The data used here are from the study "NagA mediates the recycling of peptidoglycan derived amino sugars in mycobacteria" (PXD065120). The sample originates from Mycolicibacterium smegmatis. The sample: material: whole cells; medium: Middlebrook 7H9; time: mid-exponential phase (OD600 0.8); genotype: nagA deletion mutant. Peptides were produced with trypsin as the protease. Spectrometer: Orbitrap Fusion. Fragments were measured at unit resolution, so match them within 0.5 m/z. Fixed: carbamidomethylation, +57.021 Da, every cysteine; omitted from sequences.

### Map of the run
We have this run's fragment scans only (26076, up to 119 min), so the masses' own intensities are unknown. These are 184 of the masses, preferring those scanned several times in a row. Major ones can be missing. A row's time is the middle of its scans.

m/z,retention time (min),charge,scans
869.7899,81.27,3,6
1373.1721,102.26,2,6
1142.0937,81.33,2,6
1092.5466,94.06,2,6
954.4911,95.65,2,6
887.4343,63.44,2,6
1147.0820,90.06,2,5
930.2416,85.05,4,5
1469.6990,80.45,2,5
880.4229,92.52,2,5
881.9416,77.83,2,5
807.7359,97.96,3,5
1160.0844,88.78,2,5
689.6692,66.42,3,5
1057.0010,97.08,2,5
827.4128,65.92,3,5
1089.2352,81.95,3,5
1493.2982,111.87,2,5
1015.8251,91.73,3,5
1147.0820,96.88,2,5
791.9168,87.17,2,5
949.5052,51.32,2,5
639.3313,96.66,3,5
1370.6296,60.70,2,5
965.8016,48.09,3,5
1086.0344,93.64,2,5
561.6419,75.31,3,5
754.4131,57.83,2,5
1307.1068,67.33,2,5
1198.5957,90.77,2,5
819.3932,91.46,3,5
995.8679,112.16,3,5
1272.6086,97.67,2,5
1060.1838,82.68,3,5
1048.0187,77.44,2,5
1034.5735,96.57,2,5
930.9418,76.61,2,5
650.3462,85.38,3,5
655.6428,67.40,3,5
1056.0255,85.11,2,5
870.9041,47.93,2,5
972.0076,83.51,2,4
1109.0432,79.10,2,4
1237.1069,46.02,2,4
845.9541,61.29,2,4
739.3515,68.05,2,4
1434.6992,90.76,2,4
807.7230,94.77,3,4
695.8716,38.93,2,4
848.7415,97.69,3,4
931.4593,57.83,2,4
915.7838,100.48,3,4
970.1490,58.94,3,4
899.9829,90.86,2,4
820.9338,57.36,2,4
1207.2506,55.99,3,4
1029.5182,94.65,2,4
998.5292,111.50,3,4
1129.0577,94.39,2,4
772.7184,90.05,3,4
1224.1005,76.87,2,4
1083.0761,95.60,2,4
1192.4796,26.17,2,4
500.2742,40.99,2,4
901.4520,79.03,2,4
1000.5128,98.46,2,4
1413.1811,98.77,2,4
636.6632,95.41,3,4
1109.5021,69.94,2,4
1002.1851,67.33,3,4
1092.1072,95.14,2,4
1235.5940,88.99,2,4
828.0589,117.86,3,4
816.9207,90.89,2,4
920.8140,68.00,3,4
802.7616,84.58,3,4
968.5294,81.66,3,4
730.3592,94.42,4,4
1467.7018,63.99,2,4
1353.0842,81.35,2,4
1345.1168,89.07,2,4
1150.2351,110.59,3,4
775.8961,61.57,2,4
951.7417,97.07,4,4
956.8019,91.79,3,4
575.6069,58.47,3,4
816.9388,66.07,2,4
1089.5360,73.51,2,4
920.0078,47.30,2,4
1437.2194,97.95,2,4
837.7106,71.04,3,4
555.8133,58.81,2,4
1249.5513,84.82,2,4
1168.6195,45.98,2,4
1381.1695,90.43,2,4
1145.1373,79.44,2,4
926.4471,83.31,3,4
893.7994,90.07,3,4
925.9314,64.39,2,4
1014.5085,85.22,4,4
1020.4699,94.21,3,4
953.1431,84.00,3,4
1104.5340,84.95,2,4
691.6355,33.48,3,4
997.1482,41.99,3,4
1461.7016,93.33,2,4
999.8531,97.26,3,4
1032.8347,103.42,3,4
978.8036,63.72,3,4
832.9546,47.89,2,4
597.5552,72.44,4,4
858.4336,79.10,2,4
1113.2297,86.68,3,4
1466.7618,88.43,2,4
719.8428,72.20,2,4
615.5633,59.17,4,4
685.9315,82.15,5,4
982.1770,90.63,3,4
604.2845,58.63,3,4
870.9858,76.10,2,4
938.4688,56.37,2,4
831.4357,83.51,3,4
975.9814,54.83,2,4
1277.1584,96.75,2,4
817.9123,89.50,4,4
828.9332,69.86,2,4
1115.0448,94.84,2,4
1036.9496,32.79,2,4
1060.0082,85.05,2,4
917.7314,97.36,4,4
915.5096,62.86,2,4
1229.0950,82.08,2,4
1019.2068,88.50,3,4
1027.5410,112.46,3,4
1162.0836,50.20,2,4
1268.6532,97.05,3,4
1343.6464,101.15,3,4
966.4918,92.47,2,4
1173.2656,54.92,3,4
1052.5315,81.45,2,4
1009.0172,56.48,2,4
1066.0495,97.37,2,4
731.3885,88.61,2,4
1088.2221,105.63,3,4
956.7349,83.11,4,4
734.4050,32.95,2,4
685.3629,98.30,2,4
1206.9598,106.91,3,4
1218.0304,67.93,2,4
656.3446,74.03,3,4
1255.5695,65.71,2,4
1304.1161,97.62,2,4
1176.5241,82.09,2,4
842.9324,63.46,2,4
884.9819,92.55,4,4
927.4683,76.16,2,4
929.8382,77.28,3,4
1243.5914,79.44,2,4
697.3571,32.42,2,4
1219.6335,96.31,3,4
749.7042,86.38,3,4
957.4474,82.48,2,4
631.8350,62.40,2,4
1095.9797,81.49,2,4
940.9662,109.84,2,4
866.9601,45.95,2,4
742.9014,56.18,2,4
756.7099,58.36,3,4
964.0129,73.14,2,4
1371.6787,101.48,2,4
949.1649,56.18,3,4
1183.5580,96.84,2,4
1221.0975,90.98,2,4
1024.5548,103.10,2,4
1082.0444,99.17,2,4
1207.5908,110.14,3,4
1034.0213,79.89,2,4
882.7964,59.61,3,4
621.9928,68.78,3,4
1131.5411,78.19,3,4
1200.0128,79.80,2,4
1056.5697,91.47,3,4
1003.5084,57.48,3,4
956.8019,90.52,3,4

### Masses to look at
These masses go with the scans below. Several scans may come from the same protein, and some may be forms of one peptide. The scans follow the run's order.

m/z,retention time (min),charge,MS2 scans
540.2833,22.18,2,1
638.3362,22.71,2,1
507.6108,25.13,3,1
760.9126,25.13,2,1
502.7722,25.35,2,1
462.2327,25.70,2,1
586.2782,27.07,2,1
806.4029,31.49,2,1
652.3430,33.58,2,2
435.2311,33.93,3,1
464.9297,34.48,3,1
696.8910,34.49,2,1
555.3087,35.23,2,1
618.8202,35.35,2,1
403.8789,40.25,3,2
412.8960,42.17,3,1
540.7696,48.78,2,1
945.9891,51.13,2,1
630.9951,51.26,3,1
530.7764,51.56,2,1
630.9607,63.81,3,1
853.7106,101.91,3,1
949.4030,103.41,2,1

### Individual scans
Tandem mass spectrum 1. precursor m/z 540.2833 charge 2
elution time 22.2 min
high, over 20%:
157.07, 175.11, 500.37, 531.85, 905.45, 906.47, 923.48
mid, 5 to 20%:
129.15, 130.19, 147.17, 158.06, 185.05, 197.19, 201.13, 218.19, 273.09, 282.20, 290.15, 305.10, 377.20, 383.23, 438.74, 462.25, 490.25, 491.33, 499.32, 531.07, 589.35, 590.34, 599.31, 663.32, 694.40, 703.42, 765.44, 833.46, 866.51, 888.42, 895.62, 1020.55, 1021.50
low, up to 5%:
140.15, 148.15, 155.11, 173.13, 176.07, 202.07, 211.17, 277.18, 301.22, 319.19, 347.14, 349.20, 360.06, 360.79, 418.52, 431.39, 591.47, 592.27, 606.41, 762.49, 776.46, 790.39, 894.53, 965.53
Assignments: y(1) +R = 175.11; y(2) +D = 290.15; y(4) +NS = 491.33; y(5) +V = 590.34; y(7) +YI = 866.51; y(8) +G = 923.48; b(4) = 490.25; b(5) +V = 589.35; b(7) +NS = 790.39; b(8) +D = 905.45; y(1)-18 = 157.07; y(2)-17 = 273.09; b(2)-17 = 197.19; b(8)-17 = 888.42; a(1) = 129.15; a(3) = 349.20; a(7) = 762.49; y(6) or b(6) = 703.42; p-18(2+) = 531.07; y(5) 13C = 591.47
Interpretation: RGYIVNSDR (confidence 99%)

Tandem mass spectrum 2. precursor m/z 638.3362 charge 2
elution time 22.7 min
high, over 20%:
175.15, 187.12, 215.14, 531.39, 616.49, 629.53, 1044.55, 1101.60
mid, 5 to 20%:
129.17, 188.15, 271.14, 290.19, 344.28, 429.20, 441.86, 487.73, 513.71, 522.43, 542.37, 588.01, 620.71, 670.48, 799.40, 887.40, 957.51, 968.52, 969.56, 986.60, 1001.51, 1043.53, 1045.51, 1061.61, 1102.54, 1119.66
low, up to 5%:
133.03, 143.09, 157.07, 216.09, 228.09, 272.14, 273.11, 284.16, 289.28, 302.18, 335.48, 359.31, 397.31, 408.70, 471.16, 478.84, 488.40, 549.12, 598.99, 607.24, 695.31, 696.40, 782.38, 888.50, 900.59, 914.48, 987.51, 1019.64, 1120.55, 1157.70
Assignments: y(1) +R = 175.15; y(2) +D = 290.19; y(5)(2+) +QIR = 344.28; y(9) = 1061.61; y(9)(2+) = 531.39; y(10)(2+) +L = 588.01; b(2) +TL = 215.14; b(3) +S = 302.18; b(4) +G = 359.31; b(9) = 986.60; b(10) +D = 1101.60; y(1)-18 = 157.07; y(3)-17 = 429.20; y(4)-17 = 542.37; y(5)-17 = 670.48; y(6)-17 = 799.40; y(7)-17 = 900.59; y(8)-17 = 957.51; y(9)-18 = 1043.53; y(9)-17 = 1044.55; y(10)-17 = 1157.70; b(3)-18 = 284.16; b(9)-18 = 968.52; a(2) = 187.12; p-18(2+) = 629.53; b(9) 13C = 987.51; y(9)-17 13C = 1045.51; b(10) 13C = 1102.54
Interpretation: TLSGTEQIRDR (confidence 99%)

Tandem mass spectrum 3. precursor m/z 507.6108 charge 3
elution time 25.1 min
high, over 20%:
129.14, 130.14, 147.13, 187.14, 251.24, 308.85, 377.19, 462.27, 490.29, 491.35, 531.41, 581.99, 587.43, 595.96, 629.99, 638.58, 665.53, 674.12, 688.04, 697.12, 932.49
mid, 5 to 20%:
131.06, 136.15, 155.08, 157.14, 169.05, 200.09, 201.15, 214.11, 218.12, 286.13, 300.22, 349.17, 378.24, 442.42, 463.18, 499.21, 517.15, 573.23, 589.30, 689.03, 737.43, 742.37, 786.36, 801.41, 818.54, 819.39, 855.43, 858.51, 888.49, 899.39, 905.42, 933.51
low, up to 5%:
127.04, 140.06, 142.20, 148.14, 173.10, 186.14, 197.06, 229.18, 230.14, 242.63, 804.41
Against scan 1, this peptide measures about 441.26 Da heavier. Recurring here: scan 1's b(4), b(5) and b(8). Shifted by that mass: that scan's y(4) to 932.49 (y(8) here).
Assignments: y(1) +K = 147.13; y(2) +A = 218.12; y(5)(2+) +REL = 308.85; y(7) +SD = 818.54; y(8) +N = 932.49; y(10)(2+) +IV = 573.23; b(2) +RG = 214.11; b(3) +Y = 377.19; b(4) +I = 490.29; b(5) +V = 589.30; b(8) +NSD = 905.42; b(9)(2+) +R = 531.41; b(10)(2+) +E = 595.96; b(12)(2+) +LA = 688.04; y(2)-18 = 200.09; y(2)-17 = 201.15; y(7)-17 = 801.41; b(2)-17 = 197.06; b(8)-17 = 888.49; a(2) = 186.14; a(3) = 349.17; a(1) or y(1)-18 = 129.14; immonium Y = 136.15; b(3) 13C = 378.24; b(4) 13C = 491.35; y(7) 13C = 819.39; y(8) 13C = 933.51
Interpretation: RGYIVNSDRELAK (confidence 99%)

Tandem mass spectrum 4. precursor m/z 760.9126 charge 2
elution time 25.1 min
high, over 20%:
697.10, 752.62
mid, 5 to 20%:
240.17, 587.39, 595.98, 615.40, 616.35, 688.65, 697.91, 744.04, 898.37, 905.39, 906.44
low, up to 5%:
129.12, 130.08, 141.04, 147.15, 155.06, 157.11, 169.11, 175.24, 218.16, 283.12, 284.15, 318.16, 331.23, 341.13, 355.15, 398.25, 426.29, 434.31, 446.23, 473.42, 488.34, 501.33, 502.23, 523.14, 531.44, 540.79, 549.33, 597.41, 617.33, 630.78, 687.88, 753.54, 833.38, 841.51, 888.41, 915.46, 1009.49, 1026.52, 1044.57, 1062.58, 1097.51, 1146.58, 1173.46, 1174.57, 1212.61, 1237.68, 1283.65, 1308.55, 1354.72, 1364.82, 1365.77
The same neutral mass as scan 3, in a different charge state and at about the same time. Shared peaks include scan 3's b(8), y(1) and y(2).
Assignments: y(1) +K = 147.15; y(2) +A = 218.16; y(3) +L = 331.23; y(5) +RE = 616.35; b(8) = 905.39; b(4)-17 = 473.42; b(10)-17 = 1173.46; y(5) 13C = 617.33; b(8) 13C = 906.44
Interpretation: RGYIVNSDRELAK (confidence 99%)

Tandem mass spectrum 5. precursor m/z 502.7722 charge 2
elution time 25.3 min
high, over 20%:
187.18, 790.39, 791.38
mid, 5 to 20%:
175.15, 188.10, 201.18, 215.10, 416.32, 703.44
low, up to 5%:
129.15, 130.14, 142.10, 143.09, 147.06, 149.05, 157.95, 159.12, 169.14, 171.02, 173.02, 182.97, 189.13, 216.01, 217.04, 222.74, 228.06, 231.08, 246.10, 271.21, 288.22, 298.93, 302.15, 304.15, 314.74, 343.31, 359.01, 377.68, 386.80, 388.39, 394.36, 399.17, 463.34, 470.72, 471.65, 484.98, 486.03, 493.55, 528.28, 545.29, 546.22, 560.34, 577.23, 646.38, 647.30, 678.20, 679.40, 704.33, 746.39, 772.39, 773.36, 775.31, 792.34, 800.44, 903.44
Against scan 2, the neutral mass is about 271.13 Da lighter. Shared peaks include that scan's b(2) and y(1). Moved by the same mass: scan 2's y(9) to 790.39 (y(7) here).
Assignments: y(1) +R = 175.15; y(3) +QI = 416.32; y(4) +E = 545.29; y(5) +T = 646.38; y(6) +G = 703.44; y(7) +S = 790.39; b(2) +TL = 215.10; y(3)-17 = 399.17; y(6)-18(2+) = 343.31; y(7)-18 = 772.39; y(7)-18(2+) = 386.80; a(2) = 187.18; y(4) 13C = 546.22; y(5) 13C = 647.30; y(6) 13C = 704.33; y(7) 13C = 791.38
Interpretation: TLSGTEQIR (confidence 99%)

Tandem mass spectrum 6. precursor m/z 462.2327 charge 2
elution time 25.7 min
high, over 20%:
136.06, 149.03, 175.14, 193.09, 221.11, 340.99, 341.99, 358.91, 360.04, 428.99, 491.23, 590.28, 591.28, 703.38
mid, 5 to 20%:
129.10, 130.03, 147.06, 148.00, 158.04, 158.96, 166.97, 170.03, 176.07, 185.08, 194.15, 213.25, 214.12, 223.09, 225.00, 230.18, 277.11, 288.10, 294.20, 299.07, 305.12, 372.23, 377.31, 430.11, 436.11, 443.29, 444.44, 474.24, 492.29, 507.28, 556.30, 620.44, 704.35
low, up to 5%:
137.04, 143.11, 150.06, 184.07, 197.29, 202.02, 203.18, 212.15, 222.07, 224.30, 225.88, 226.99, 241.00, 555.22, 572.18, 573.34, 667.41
Relative to scan 1, the neutral mass is about 156.10 Da lighter. The peaks in common include that scan's y(1), y(4) and y(5).
Assignments: y(1) +R = 175.14; y(3) +SD = 377.31; y(4) +N = 491.23; y(5) +V = 590.28; y(6) +I = 703.38; b(2) +GY = 221.11; y(1)-17 = 158.04; y(4)-17 = 474.24; y(5)-17 = 573.34; b(2)-18 = 203.18; a(2) = 193.09; immonium Y = 136.06; y(4) 13C = 492.29; y(5) 13C = 591.28; y(6) 13C = 704.35
Interpretation: GYIVNSDR (confidence 99%)

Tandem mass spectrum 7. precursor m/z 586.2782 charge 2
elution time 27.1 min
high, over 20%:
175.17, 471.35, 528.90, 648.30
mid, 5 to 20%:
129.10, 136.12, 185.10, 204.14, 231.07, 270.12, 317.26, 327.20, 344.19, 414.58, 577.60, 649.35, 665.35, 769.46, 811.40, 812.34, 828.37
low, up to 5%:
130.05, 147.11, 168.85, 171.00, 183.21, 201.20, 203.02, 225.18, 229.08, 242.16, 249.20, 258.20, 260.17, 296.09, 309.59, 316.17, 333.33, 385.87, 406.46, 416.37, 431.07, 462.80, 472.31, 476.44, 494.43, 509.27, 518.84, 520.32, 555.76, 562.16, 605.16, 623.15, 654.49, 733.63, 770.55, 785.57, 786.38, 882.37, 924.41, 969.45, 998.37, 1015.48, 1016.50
Assignments: y(1) +R = 175.17; y(3) +YR = 494.43; y(5) +GN = 665.35; y(6) +Y = 828.37; y(7)(2+) +L = 471.35; y(8)(2+) +D = 528.90; b(2) +DD = 231.07; b(3) +L = 344.19; y(5)-17 = 648.30; y(6)-17 = 811.40; a(2) = 203.02; a(3) = 316.17; a(8) = 969.45; immonium Y = 136.12; y(5)-17 13C = 649.35; y(6)-17 13C = 812.34
Interpretation: DDLYGNYRR (confidence 90%)

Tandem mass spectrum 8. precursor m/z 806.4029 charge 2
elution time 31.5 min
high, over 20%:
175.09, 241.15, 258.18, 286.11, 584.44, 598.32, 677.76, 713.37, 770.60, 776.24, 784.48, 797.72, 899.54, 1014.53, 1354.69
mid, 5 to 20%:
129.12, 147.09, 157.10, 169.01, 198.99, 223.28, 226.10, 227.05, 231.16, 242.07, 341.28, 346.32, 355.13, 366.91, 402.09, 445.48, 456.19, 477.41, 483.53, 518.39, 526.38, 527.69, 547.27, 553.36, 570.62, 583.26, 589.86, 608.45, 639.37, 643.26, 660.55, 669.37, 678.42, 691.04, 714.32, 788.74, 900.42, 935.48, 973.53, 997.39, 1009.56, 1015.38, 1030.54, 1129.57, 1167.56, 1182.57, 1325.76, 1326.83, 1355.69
Assignments: y(1) +R = 175.09; y(3) +NG = 346.32; y(6) +GHV = 639.37; y(8) +LF = 899.54; y(9) +D = 1014.53; y(10) +D = 1129.57; y(12) +PQ = 1354.69; y(12)(2+) = 677.76; b(2) +TR = 258.18; b(3) +P = 355.13; b(5) +QD = 598.32; b(6) +D = 713.37; b(8) +LF = 973.53; b(9) +G = 1030.54; b(10) +H = 1167.56; b(10)(2+) = 584.44; b(12)(2+) +VN = 691.04; y(1)-18 = 157.10; y(9)-17 = 997.39; b(2)-17 = 241.15; p-18(2+) = 797.72; b(6) 13C = 714.32; y(8) 13C = 900.42; y(9) 13C = 1015.38; y(12) 13C = 1355.69
Interpretation: TRPQDDLFGHVNGR (confidence 99%)

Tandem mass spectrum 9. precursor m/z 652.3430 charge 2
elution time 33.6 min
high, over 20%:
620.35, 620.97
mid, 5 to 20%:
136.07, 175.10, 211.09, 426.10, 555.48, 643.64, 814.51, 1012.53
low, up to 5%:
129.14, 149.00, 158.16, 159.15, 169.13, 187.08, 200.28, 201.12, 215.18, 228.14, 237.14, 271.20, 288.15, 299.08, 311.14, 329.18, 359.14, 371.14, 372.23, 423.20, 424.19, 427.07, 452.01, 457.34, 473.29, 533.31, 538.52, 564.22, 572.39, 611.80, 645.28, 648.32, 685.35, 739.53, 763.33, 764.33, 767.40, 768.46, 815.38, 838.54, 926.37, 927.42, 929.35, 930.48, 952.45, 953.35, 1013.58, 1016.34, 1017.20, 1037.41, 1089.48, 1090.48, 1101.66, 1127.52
Assignments: y(1) +R = 175.10; y(2) +L = 288.15; y(4) +AN = 473.29; y(5) +V = 572.39; y(6) +L = 685.35; y(7) +E = 814.51; y(8) +D = 929.35; b(2) +AR = 228.14; b(2)-17 = 211.09; a(2) = 200.28; y(7) 13C = 815.38
Interpretation: ARM[Oxidation]DELVANLR (confidence 90%)

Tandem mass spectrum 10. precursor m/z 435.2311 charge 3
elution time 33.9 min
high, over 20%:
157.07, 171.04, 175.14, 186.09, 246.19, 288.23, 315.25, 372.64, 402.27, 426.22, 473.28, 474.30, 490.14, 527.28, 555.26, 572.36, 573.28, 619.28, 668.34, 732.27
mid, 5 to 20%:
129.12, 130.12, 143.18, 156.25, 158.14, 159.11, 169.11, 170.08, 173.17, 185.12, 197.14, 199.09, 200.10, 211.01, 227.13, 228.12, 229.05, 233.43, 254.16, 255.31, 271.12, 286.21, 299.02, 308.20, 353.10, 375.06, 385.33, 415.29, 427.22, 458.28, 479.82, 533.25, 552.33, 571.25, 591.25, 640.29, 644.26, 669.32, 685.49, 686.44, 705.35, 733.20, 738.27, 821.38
Same neutral mass as scan 9, in a different charge state and at about the same time. Recurring here: that scan's b(2), y(1), y(2), y(4), y(5) and y(6).
Assignments: y(1) +R = 175.14; y(2) +L = 288.23; y(3) +N = 402.27; y(4) +A = 473.28; y(5) +V = 572.36; y(6) +L = 685.49; b(2) +AR = 228.12; b(4) +M[Oxidation]D = 490.14; b(5) +E = 619.28; b(6) +L = 732.27; y(1)-18 = 157.07; y(4) 13C = 474.30; y(5) 13C = 573.28; b(6) 13C = 733.20
Interpretation: ARM[Oxidation]DELVANLR (confidence 99%)

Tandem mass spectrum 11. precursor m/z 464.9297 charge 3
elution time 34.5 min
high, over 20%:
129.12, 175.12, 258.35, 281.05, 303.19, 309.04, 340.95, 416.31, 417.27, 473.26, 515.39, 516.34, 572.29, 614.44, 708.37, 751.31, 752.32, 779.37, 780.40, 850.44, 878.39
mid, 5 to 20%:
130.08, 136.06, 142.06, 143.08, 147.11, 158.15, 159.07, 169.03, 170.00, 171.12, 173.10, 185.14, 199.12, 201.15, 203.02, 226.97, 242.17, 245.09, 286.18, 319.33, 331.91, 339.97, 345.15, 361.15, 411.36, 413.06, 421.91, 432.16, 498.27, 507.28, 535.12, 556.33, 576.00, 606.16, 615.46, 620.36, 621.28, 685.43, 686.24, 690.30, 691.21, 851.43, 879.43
Assignments: y(1) +R = 175.12; y(2) +K = 303.19; y(3) +I = 416.31; y(4) +V = 515.39; y(5) +V = 614.44; y(6) +A = 685.43; b(4) = 621.28; b(5) +S = 708.37; b(6) +A = 779.37; b(7) +V = 878.39; y(1)-17 = 158.15; y(2)-17 = 286.18; b(5)-18 = 690.30; y(4)(2+) or y(7)(3+) = 258.35; immonium Y = 136.06; immonium W = 159.07; y(3) 13C = 417.27; y(4) 13C = 516.34; y(5) 13C = 615.46; b(5)-18 13C = 691.21; b(6) 13C = 780.40; b(7) 13C = 879.43
Interpretation: WRDYSAVVIKR (confidence 99%)

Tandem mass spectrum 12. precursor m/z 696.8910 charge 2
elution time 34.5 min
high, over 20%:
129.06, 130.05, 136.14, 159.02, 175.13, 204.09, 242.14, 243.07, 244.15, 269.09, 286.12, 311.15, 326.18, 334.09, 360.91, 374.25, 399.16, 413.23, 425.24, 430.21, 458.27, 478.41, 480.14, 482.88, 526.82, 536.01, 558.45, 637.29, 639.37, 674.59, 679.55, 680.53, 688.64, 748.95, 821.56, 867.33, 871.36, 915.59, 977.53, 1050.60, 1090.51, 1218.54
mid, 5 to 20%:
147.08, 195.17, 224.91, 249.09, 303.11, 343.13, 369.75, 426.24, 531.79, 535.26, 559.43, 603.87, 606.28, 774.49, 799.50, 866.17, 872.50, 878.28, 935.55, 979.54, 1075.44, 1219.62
Same neutral mass as scan 11, at another charge and at about the same time. The peaks in common include scan 11's b(7), y(1) and y(2).
Assignments: y(1) +R = 175.13; y(2) +K = 303.11; y(8) = 935.55; y(9) +D = 1050.60; y(10)(2+) +R = 603.87; b(2) +WR = 343.13; b(3) +D = 458.27; b(7) = 878.28; b(8) +V = 977.53; b(9) +I = 1090.51; b(10) +K = 1218.54; y(2)-17 = 286.12; b(2)-17 = 326.18; a(3) = 430.21; immonium Y = 136.14; b(10) 13C = 1219.62
Interpretation: WRDYSAVVIKR (confidence 99%)

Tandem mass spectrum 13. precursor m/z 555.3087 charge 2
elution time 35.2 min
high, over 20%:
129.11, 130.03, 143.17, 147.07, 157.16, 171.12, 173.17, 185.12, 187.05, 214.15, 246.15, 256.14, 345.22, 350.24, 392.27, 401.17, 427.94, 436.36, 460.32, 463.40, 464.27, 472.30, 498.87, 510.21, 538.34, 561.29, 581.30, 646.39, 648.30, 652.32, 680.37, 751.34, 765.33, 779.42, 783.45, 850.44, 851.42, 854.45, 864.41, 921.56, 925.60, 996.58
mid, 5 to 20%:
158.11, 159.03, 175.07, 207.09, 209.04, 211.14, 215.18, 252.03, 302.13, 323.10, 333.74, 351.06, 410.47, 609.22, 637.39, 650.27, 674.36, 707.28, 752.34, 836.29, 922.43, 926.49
Assignments: y(1) +K = 147.07; y(2) +V = 246.15; y(3) +V = 345.22; y(4) +D = 460.32; y(5) +W = 646.39; y(6) +H = 783.45; y(6)(2+) = 392.27; y(7) +A = 854.45; y(7)(2+) = 427.94; y(8) +A = 925.60; y(8)(2+) = 463.40; y(9) +A = 996.58; y(9)(2+) = 498.87; b(2) +IA = 185.12; b(3) +A = 256.14; b(6) +AHW = 650.27; b(7) +D = 765.33; b(8) +V = 864.41; y(1)-18 = 129.11; a(2) = 157.16; y(8) 13C = 926.49
Interpretation: IAAAHWDVVK (confidence 99%)

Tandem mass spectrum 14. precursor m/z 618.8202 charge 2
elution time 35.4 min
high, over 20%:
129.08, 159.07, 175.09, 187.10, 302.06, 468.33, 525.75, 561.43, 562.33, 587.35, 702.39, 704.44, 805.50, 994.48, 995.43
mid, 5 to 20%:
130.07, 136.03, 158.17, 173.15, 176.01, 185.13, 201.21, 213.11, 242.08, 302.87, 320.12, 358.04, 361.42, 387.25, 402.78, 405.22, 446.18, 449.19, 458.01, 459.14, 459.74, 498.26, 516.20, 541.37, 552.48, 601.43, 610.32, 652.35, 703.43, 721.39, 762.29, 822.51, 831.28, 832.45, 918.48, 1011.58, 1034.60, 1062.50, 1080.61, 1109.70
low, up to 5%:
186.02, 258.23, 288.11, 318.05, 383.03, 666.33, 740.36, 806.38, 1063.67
Assignments: y(1) +R = 175.09; y(5) = 721.39; y(5)(2+) = 361.42; y(6) +T = 822.51; y(7)(2+) +L = 468.33; y(8)(2+) +D = 525.75; y(9)(2+) +A = 561.43; b(2) +DA = 187.10; b(3) +D = 302.06; b(5) +LT = 516.20; b(9) = 1062.50; y(1)-17 = 158.17; y(4)-17 = 541.37; y(5)-17 = 704.44; y(7)-17 = 918.48; y(9)-18(2+) = 552.48; b(5)-18 = 498.26; a(2) = 159.07; a(4) = 387.25; a(9) = 1034.60; immonium Y = 136.03; b(9) 13C = 1063.67
Interpretation: DADLTYNLRR (confidence 99%)

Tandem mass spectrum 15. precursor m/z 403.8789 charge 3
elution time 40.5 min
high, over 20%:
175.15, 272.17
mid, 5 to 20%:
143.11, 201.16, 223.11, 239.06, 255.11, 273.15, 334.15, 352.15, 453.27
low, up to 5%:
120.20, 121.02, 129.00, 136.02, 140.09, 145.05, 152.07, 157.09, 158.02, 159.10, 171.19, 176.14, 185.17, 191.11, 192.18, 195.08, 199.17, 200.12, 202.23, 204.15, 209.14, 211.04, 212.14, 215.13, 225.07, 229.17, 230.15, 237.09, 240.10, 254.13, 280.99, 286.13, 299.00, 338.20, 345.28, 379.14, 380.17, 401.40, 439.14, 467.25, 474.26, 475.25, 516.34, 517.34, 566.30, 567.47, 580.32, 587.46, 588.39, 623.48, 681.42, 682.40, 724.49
Assignments: y(1) +R = 175.15; y(2) +P = 272.17; b(2) +SG = 145.05
Interpretation: SGIDLTHVDPR (confidence 95%)

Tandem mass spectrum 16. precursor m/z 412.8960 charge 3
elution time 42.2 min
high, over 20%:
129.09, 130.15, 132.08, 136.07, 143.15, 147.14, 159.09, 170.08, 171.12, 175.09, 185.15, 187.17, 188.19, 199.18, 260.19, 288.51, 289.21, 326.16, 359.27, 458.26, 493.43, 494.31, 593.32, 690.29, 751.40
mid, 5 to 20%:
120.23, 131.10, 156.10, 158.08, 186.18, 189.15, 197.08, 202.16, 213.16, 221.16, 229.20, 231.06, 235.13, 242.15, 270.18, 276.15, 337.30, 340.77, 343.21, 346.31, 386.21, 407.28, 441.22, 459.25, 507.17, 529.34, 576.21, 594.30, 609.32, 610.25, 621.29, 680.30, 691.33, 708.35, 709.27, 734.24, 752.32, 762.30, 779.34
Relative to scan 11, the neutral mass is about 156.10 Da lighter. Shared peaks include that scan's b(4), b(5) and b(6). Shifted by that mass: that scan's y(2) to 147.14 (y(1) here), y(3) to 260.19 (y(2) here), y(4) to 359.27 (y(3) here), y(6) to 529.34 (y(5) here).
Assignments: y(1) +K = 147.14; y(2) +I = 260.19; y(3) +V = 359.27; y(5) +AV = 529.34; b(2) +WR = 343.21; b(4) +DY = 621.29; b(5) +S = 708.35; b(6) +A = 779.34; y(1)-18 = 129.09; y(2)-18 = 242.15; b(2)-17 = 326.16; b(5)-18 = 690.29; a(4) = 593.32; b(3)-17 or y(4)-17 = 441.22; b(3) or y(4) = 458.26; immonium Y = 136.07; immonium W = 159.09
Interpretation: WRDYSAVVIK (confidence 99%)

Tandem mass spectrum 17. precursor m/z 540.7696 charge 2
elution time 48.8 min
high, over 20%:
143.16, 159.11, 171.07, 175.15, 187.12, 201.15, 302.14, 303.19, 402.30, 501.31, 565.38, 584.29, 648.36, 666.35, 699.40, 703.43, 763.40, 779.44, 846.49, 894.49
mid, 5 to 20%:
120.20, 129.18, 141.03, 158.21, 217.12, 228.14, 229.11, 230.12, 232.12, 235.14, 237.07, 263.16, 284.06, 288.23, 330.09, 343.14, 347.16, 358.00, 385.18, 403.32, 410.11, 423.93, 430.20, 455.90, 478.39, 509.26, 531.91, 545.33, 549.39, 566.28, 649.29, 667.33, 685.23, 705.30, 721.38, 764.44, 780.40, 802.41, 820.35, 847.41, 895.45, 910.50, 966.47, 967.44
Compared with scan 14, the neutral mass is about 156.10 Da lighter. Recurring here: scan 14's b(2), b(3) and y(1). Moved by the same mass: that scan's y(5) to 565.38 (y(4) here), y(6) to 666.35 (y(5) here).
Assignments: y(1) +R = 175.15; y(2) +L = 288.23; y(3) +N = 402.30; y(4) +Y = 565.38; y(5) +T = 666.35; y(6) +L = 779.44; y(7) +D = 894.49; b(2) +DA = 187.12; b(3) +D = 302.14; y(1)-17 = 158.21; y(5)-18 = 648.36; b(3)-18 = 284.06; a(2) = 159.11; p-18(2+) = 531.91; y(3) 13C = 403.32; y(4) 13C = 566.28; y(5)-18 13C = 649.29; y(5) 13C = 667.33; y(6) 13C = 780.40; y(7) 13C = 895.45
Interpretation: DADLTYNLR (confidence 99%)

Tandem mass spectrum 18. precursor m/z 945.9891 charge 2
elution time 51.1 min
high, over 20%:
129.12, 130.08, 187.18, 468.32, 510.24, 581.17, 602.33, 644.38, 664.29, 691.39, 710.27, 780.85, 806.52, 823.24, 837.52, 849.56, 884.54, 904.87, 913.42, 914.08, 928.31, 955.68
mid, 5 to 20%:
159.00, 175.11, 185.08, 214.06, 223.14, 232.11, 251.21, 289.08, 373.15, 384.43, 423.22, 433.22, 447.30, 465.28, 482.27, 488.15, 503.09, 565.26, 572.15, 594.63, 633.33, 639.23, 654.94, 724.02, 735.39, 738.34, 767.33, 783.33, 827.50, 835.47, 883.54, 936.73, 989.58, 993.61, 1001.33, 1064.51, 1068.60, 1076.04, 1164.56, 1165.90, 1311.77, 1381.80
Assignments: y(4) = 468.32; y(6) +PV = 664.29; y(7) +Y = 827.50; y(8) +G = 884.54; y(9) +A = 955.68; y(10) +L = 1068.60; y(13) +AEI = 1381.80; y(13)(2+) = 691.39; b(3) +DEQ = 373.15; b(4) +H = 510.24; b(5) +A = 581.17; b(6) +E = 710.27; b(7) +I = 823.24; b(10) +LAG = 1064.51; b(15)(2+) = 837.52; y(1)-18 = 129.12; y(1)-17 = 130.08; b(7)-17 = 806.52; b(9)-18 = 989.58; a(4) = 482.27
Interpretation: DEQHAEILAGYPVHIAK (confidence 99%)

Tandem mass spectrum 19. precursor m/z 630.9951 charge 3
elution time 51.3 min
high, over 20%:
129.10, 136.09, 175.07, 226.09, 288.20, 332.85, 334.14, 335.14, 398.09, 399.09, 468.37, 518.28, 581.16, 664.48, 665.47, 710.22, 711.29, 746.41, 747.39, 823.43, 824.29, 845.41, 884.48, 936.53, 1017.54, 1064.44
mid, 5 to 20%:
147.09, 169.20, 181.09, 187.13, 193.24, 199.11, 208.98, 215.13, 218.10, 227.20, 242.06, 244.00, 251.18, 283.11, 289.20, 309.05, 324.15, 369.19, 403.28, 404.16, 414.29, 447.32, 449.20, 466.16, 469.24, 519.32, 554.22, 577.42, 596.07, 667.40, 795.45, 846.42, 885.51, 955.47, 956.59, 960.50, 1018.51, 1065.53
Same neutral mass as scan 18, in a different charge state and at about the same time. Shared peaks include that scan's b(5), b(6), b(7), b(10), y(4), y(6), y(8) and y(9).
Assignments: y(1) +K = 147.09; y(2) +A = 218.10; y(4) +HI = 468.37; y(6) +PV = 664.48; y(6)(2+) = 332.85; y(7)(2+) +Y = 414.29; y(8) +G = 884.48; y(9) +A = 955.47; b(5) = 581.16; b(6) +E = 710.22; b(7) +I = 823.43; b(8) +L = 936.53; b(10) +AG = 1064.44; y(1)-18 = 129.10; immonium Y = 136.09; y(6) 13C = 665.47; b(6) 13C = 711.29; b(7) 13C = 824.29; y(9) 13C = 956.59; b(10) 13C = 1065.53
Interpretation: DEQHAEILAGYPVHIAK (confidence 98%)

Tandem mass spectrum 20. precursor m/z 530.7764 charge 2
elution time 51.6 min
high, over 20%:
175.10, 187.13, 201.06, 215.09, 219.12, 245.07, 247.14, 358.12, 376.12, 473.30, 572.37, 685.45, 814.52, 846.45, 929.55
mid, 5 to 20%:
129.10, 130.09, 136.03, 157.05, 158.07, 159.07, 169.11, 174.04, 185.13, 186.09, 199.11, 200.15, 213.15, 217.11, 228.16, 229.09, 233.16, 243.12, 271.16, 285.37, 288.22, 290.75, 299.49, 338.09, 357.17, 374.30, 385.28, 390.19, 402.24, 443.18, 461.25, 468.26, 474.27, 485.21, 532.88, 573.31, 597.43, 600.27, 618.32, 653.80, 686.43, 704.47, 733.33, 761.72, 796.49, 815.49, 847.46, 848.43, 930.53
Relative to scan 9, this peptide measures about 243.13 Da lighter. The peaks in common include that scan's y(1), y(2), y(4), y(5), y(6), y(7) and y(8).
Assignments: y(1) +R = 175.10; y(2) +L = 288.22; y(3) +N = 402.24; y(4) +A = 473.30; y(5) +V = 572.37; y(6) +L = 685.45; y(7) +E = 814.52; y(8) +D = 929.55; b(2) +MD = 247.14; b(3) +E = 376.12; y(1)-18 = 157.05; y(1)-17 = 158.07; y(2)-17 = 271.16; y(3)-17 = 385.28; y(7)-18 = 796.49; b(2)-18 = 229.09; b(3)-18 = 358.12; a(2) = 219.12; a(4) = 461.25; y(4) 13C = 474.27; y(5) 13C = 573.31; y(6) 13C = 686.43; y(7) 13C = 815.49; y(8) 13C = 930.53
Interpretation: MDELVANLR (confidence 99%)

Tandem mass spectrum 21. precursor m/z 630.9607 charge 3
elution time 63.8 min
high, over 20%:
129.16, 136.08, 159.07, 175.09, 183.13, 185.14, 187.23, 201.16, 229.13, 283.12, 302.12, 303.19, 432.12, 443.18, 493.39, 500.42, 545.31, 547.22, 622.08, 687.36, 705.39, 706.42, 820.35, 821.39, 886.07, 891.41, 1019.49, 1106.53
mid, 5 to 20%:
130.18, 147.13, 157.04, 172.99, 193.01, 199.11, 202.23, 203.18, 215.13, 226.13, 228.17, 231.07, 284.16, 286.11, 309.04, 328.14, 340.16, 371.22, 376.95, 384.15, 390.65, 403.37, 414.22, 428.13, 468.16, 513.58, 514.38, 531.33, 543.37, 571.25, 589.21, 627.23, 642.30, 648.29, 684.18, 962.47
Assignments: y(1) +R = 175.09; y(2) +Q = 303.19; y(3) +E = 432.12; y(4) +D = 547.22; y(5) +T = 648.29; y(6) +G = 705.39; y(7) +D = 820.35; y(8) +A = 891.41; y(9) +A = 962.47; y(10) +G = 1019.49; y(11) +S = 1106.53; y(12)(2+) +A = 589.21; b(2) +DL = 229.13; b(4) +IT = 443.18; y(3)-18 = 414.22; y(6)-18 = 687.36; a(2) = 201.16; y(6) 13C = 706.42
Interpretation: DLITEAAASGAADGTDEQR (confidence 99%)

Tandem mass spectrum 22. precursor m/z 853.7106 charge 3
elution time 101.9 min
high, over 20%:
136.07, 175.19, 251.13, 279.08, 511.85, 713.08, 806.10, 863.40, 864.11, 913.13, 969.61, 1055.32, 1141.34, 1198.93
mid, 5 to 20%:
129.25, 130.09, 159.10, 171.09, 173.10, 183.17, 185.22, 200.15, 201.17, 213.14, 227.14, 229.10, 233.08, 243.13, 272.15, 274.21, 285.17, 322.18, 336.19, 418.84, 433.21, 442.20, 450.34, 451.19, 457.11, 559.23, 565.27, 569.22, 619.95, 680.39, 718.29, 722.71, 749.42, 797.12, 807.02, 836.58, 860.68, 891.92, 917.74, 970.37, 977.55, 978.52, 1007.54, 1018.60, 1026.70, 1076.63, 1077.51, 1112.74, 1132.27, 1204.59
Assignments: y(1) +R = 175.19; y(4) +FGA = 450.34; y(6) +TE = 680.39; y(7) +R = 836.58; y(7)(2+) = 418.84; y(9)(2+) +AD = 511.85; y(11)(2+) +TD = 619.95; y(12)(2+) +W = 713.08; y(13)(2+) +W = 806.10; y(14)(2+) +D = 863.40; y(15)(2+) +V = 913.13; y(16)(2+) +L = 969.61; y(17)(2+) +N = 1026.70; y(18)(2+) +G = 1055.32; y(19)(2+) +D = 1112.74; y(20)(2+) +G = 1141.34; y(21)(2+) +D = 1198.93; b(2) +YD = 279.08; b(3) +G = 336.19; y(2)-17 = 229.10; y(3)-18 = 285.17; y(20)-18(2+) = 1132.27; b(7)-17 = 718.29; a(2) = 251.13; immonium Y = 136.07; immonium W = 159.10
Interpretation: YDGDGNLVDWWTDADRTEFGAR (confidence 99%)

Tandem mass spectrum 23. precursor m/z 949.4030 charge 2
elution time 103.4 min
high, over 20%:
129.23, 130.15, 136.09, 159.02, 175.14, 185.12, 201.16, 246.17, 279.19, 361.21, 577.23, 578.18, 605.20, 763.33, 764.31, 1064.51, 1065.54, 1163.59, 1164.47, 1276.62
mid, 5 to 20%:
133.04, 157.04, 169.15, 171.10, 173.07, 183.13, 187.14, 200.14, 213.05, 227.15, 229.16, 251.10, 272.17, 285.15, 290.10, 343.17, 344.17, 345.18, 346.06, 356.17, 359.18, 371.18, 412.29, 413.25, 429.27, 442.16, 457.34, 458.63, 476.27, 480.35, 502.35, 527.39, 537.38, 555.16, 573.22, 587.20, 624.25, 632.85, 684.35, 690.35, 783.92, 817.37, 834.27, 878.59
Assignments: y(1) +R = 175.14; y(2) +D = 290.10; y(3) +A = 361.21; y(4) +D = 476.27; y(5) +T = 577.23; y(6) +W = 763.33; y(8) +DW = 1064.51; y(9) +V = 1163.59; y(10) +L = 1276.62; b(2) +YD = 279.19; b(8) = 834.27; y(1)-18 = 157.04; y(2)-18 = 272.17; y(3)-18 = 343.17; y(3)-17 = 344.17; b(6)-17 = 605.20; b(8)-17 = 817.37; a(2) = 251.10; immonium W = 159.02; y(5) 13C = 578.18; y(6) 13C = 764.31; y(8) 13C = 1065.54; y(9) 13C = 1164.47
Interpretation: YDGDGNLVDWWTDADR (confidence 99%)

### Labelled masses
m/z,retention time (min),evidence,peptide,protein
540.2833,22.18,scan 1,RGYIVNSDR,PgPepO oligopeptidase Metallo peptidase MEROPS family M13 (I7FCS2)
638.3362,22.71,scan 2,TLSGTEQIRDR,PgPepO oligopeptidase Metallo peptidase MEROPS family M13 (I7FCS2)
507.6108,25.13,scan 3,RGYIVNSDRELAK,PgPepO oligopeptidase Metallo peptidase MEROPS family M13 (I7FCS2)
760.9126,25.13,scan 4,RGYIVNSDRELAK,PgPepO oligopeptidase Metallo peptidase MEROPS family M13 (I7FCS2)
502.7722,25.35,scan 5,TLSGTEQIR,PgPepO oligopeptidase Metallo peptidase MEROPS family M13 (I7FCS2)
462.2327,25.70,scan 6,GYIVNSDR,PgPepO oligopeptidase Metallo peptidase MEROPS family M13 (I7FCS2)
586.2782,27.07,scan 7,DDLYGNYRR,PgPepO oligopeptidase Metallo peptidase MEROPS family M13 (I7FCS2)
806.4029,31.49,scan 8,TRPQDDLFGHVNGR,PgPepO oligopeptidase Metallo peptidase MEROPS family M13 (I7FCS2)
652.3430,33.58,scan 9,ARM[Oxidation]DELVANLR,PgPepO oligopeptidase Metallo peptidase MEROPS family M13 (I7FCS2)
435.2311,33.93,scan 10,ARM[Oxidation]DELVANLR,PgPepO oligopeptidase Metallo peptidase MEROPS family M13 (I7FCS2)
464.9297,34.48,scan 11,WRDYSAVVIKR,PgPepO oligopeptidase Metallo peptidase MEROPS family M13 (I7FCS2)
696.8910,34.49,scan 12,WRDYSAVVIKR,PgPepO oligopeptidase Metallo peptidase MEROPS family M13 (I7FCS2)
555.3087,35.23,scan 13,IAAAHWDVVK,PgPepO oligopeptidase Metallo peptidase MEROPS family M13 (I7FCS2)
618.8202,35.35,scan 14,DADLTYNLRR,PgPepO oligopeptidase Metallo peptidase MEROPS family M13 (I7FCS2)
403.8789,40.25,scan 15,SGIDLTHVDPR,PgPepO oligopeptidase Metallo peptidase MEROPS family M13 (I7FCS2)
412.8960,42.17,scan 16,WRDYSAVVIK,PgPepO oligopeptidase Metallo peptidase MEROPS family M13 (I7FCS2)
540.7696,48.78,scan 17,DADLTYNLR,PgPepO oligopeptidase Metallo peptidase MEROPS family M13 (I7FCS2)
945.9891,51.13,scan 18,DEQHAEILAGYPVHIAK,PgPepO oligopeptidase Metallo peptidase MEROPS family M13 (I7FCS2)
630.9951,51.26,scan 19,DEQHAEILAGYPVHIAK,PgPepO oligopeptidase Metallo peptidase MEROPS family M13 (I7FCS2)
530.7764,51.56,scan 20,MDELVANLR,PgPepO oligopeptidase Metallo peptidase MEROPS family M13 (I7FCS2)
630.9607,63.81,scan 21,DLITEAAASGAADGTDEQR,PgPepO oligopeptidase Metallo peptidase MEROPS family M13 (I7FCS2)
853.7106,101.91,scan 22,YDGDGNLVDWWTDADRTEFGAR,PgPepO oligopeptidase Metallo peptidase MEROPS family M13 (I7FCS2)
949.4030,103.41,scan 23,YDGDGNLVDWWTDADR,PgPepO oligopeptidase Metallo peptidase MEROPS family M13 (I7FCS2)

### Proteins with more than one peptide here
- Scans 1, 2, 3, 4, 5, 6, 7, 8, 9, 10, 11, 12, 13, 14, 15, 16, 17, 18, 19, 20, 21, 22 and 23: 19 peptides of PgPepO oligopeptidase Metallo peptidase MEROPS family M13 (MSMEI_0227, I7FCS2). These scans cover residues 16-40, 70-88, 175-191, 215-224, 227-236, 320-330, 361-371, 409-440 and 512-533 of its 666 residues.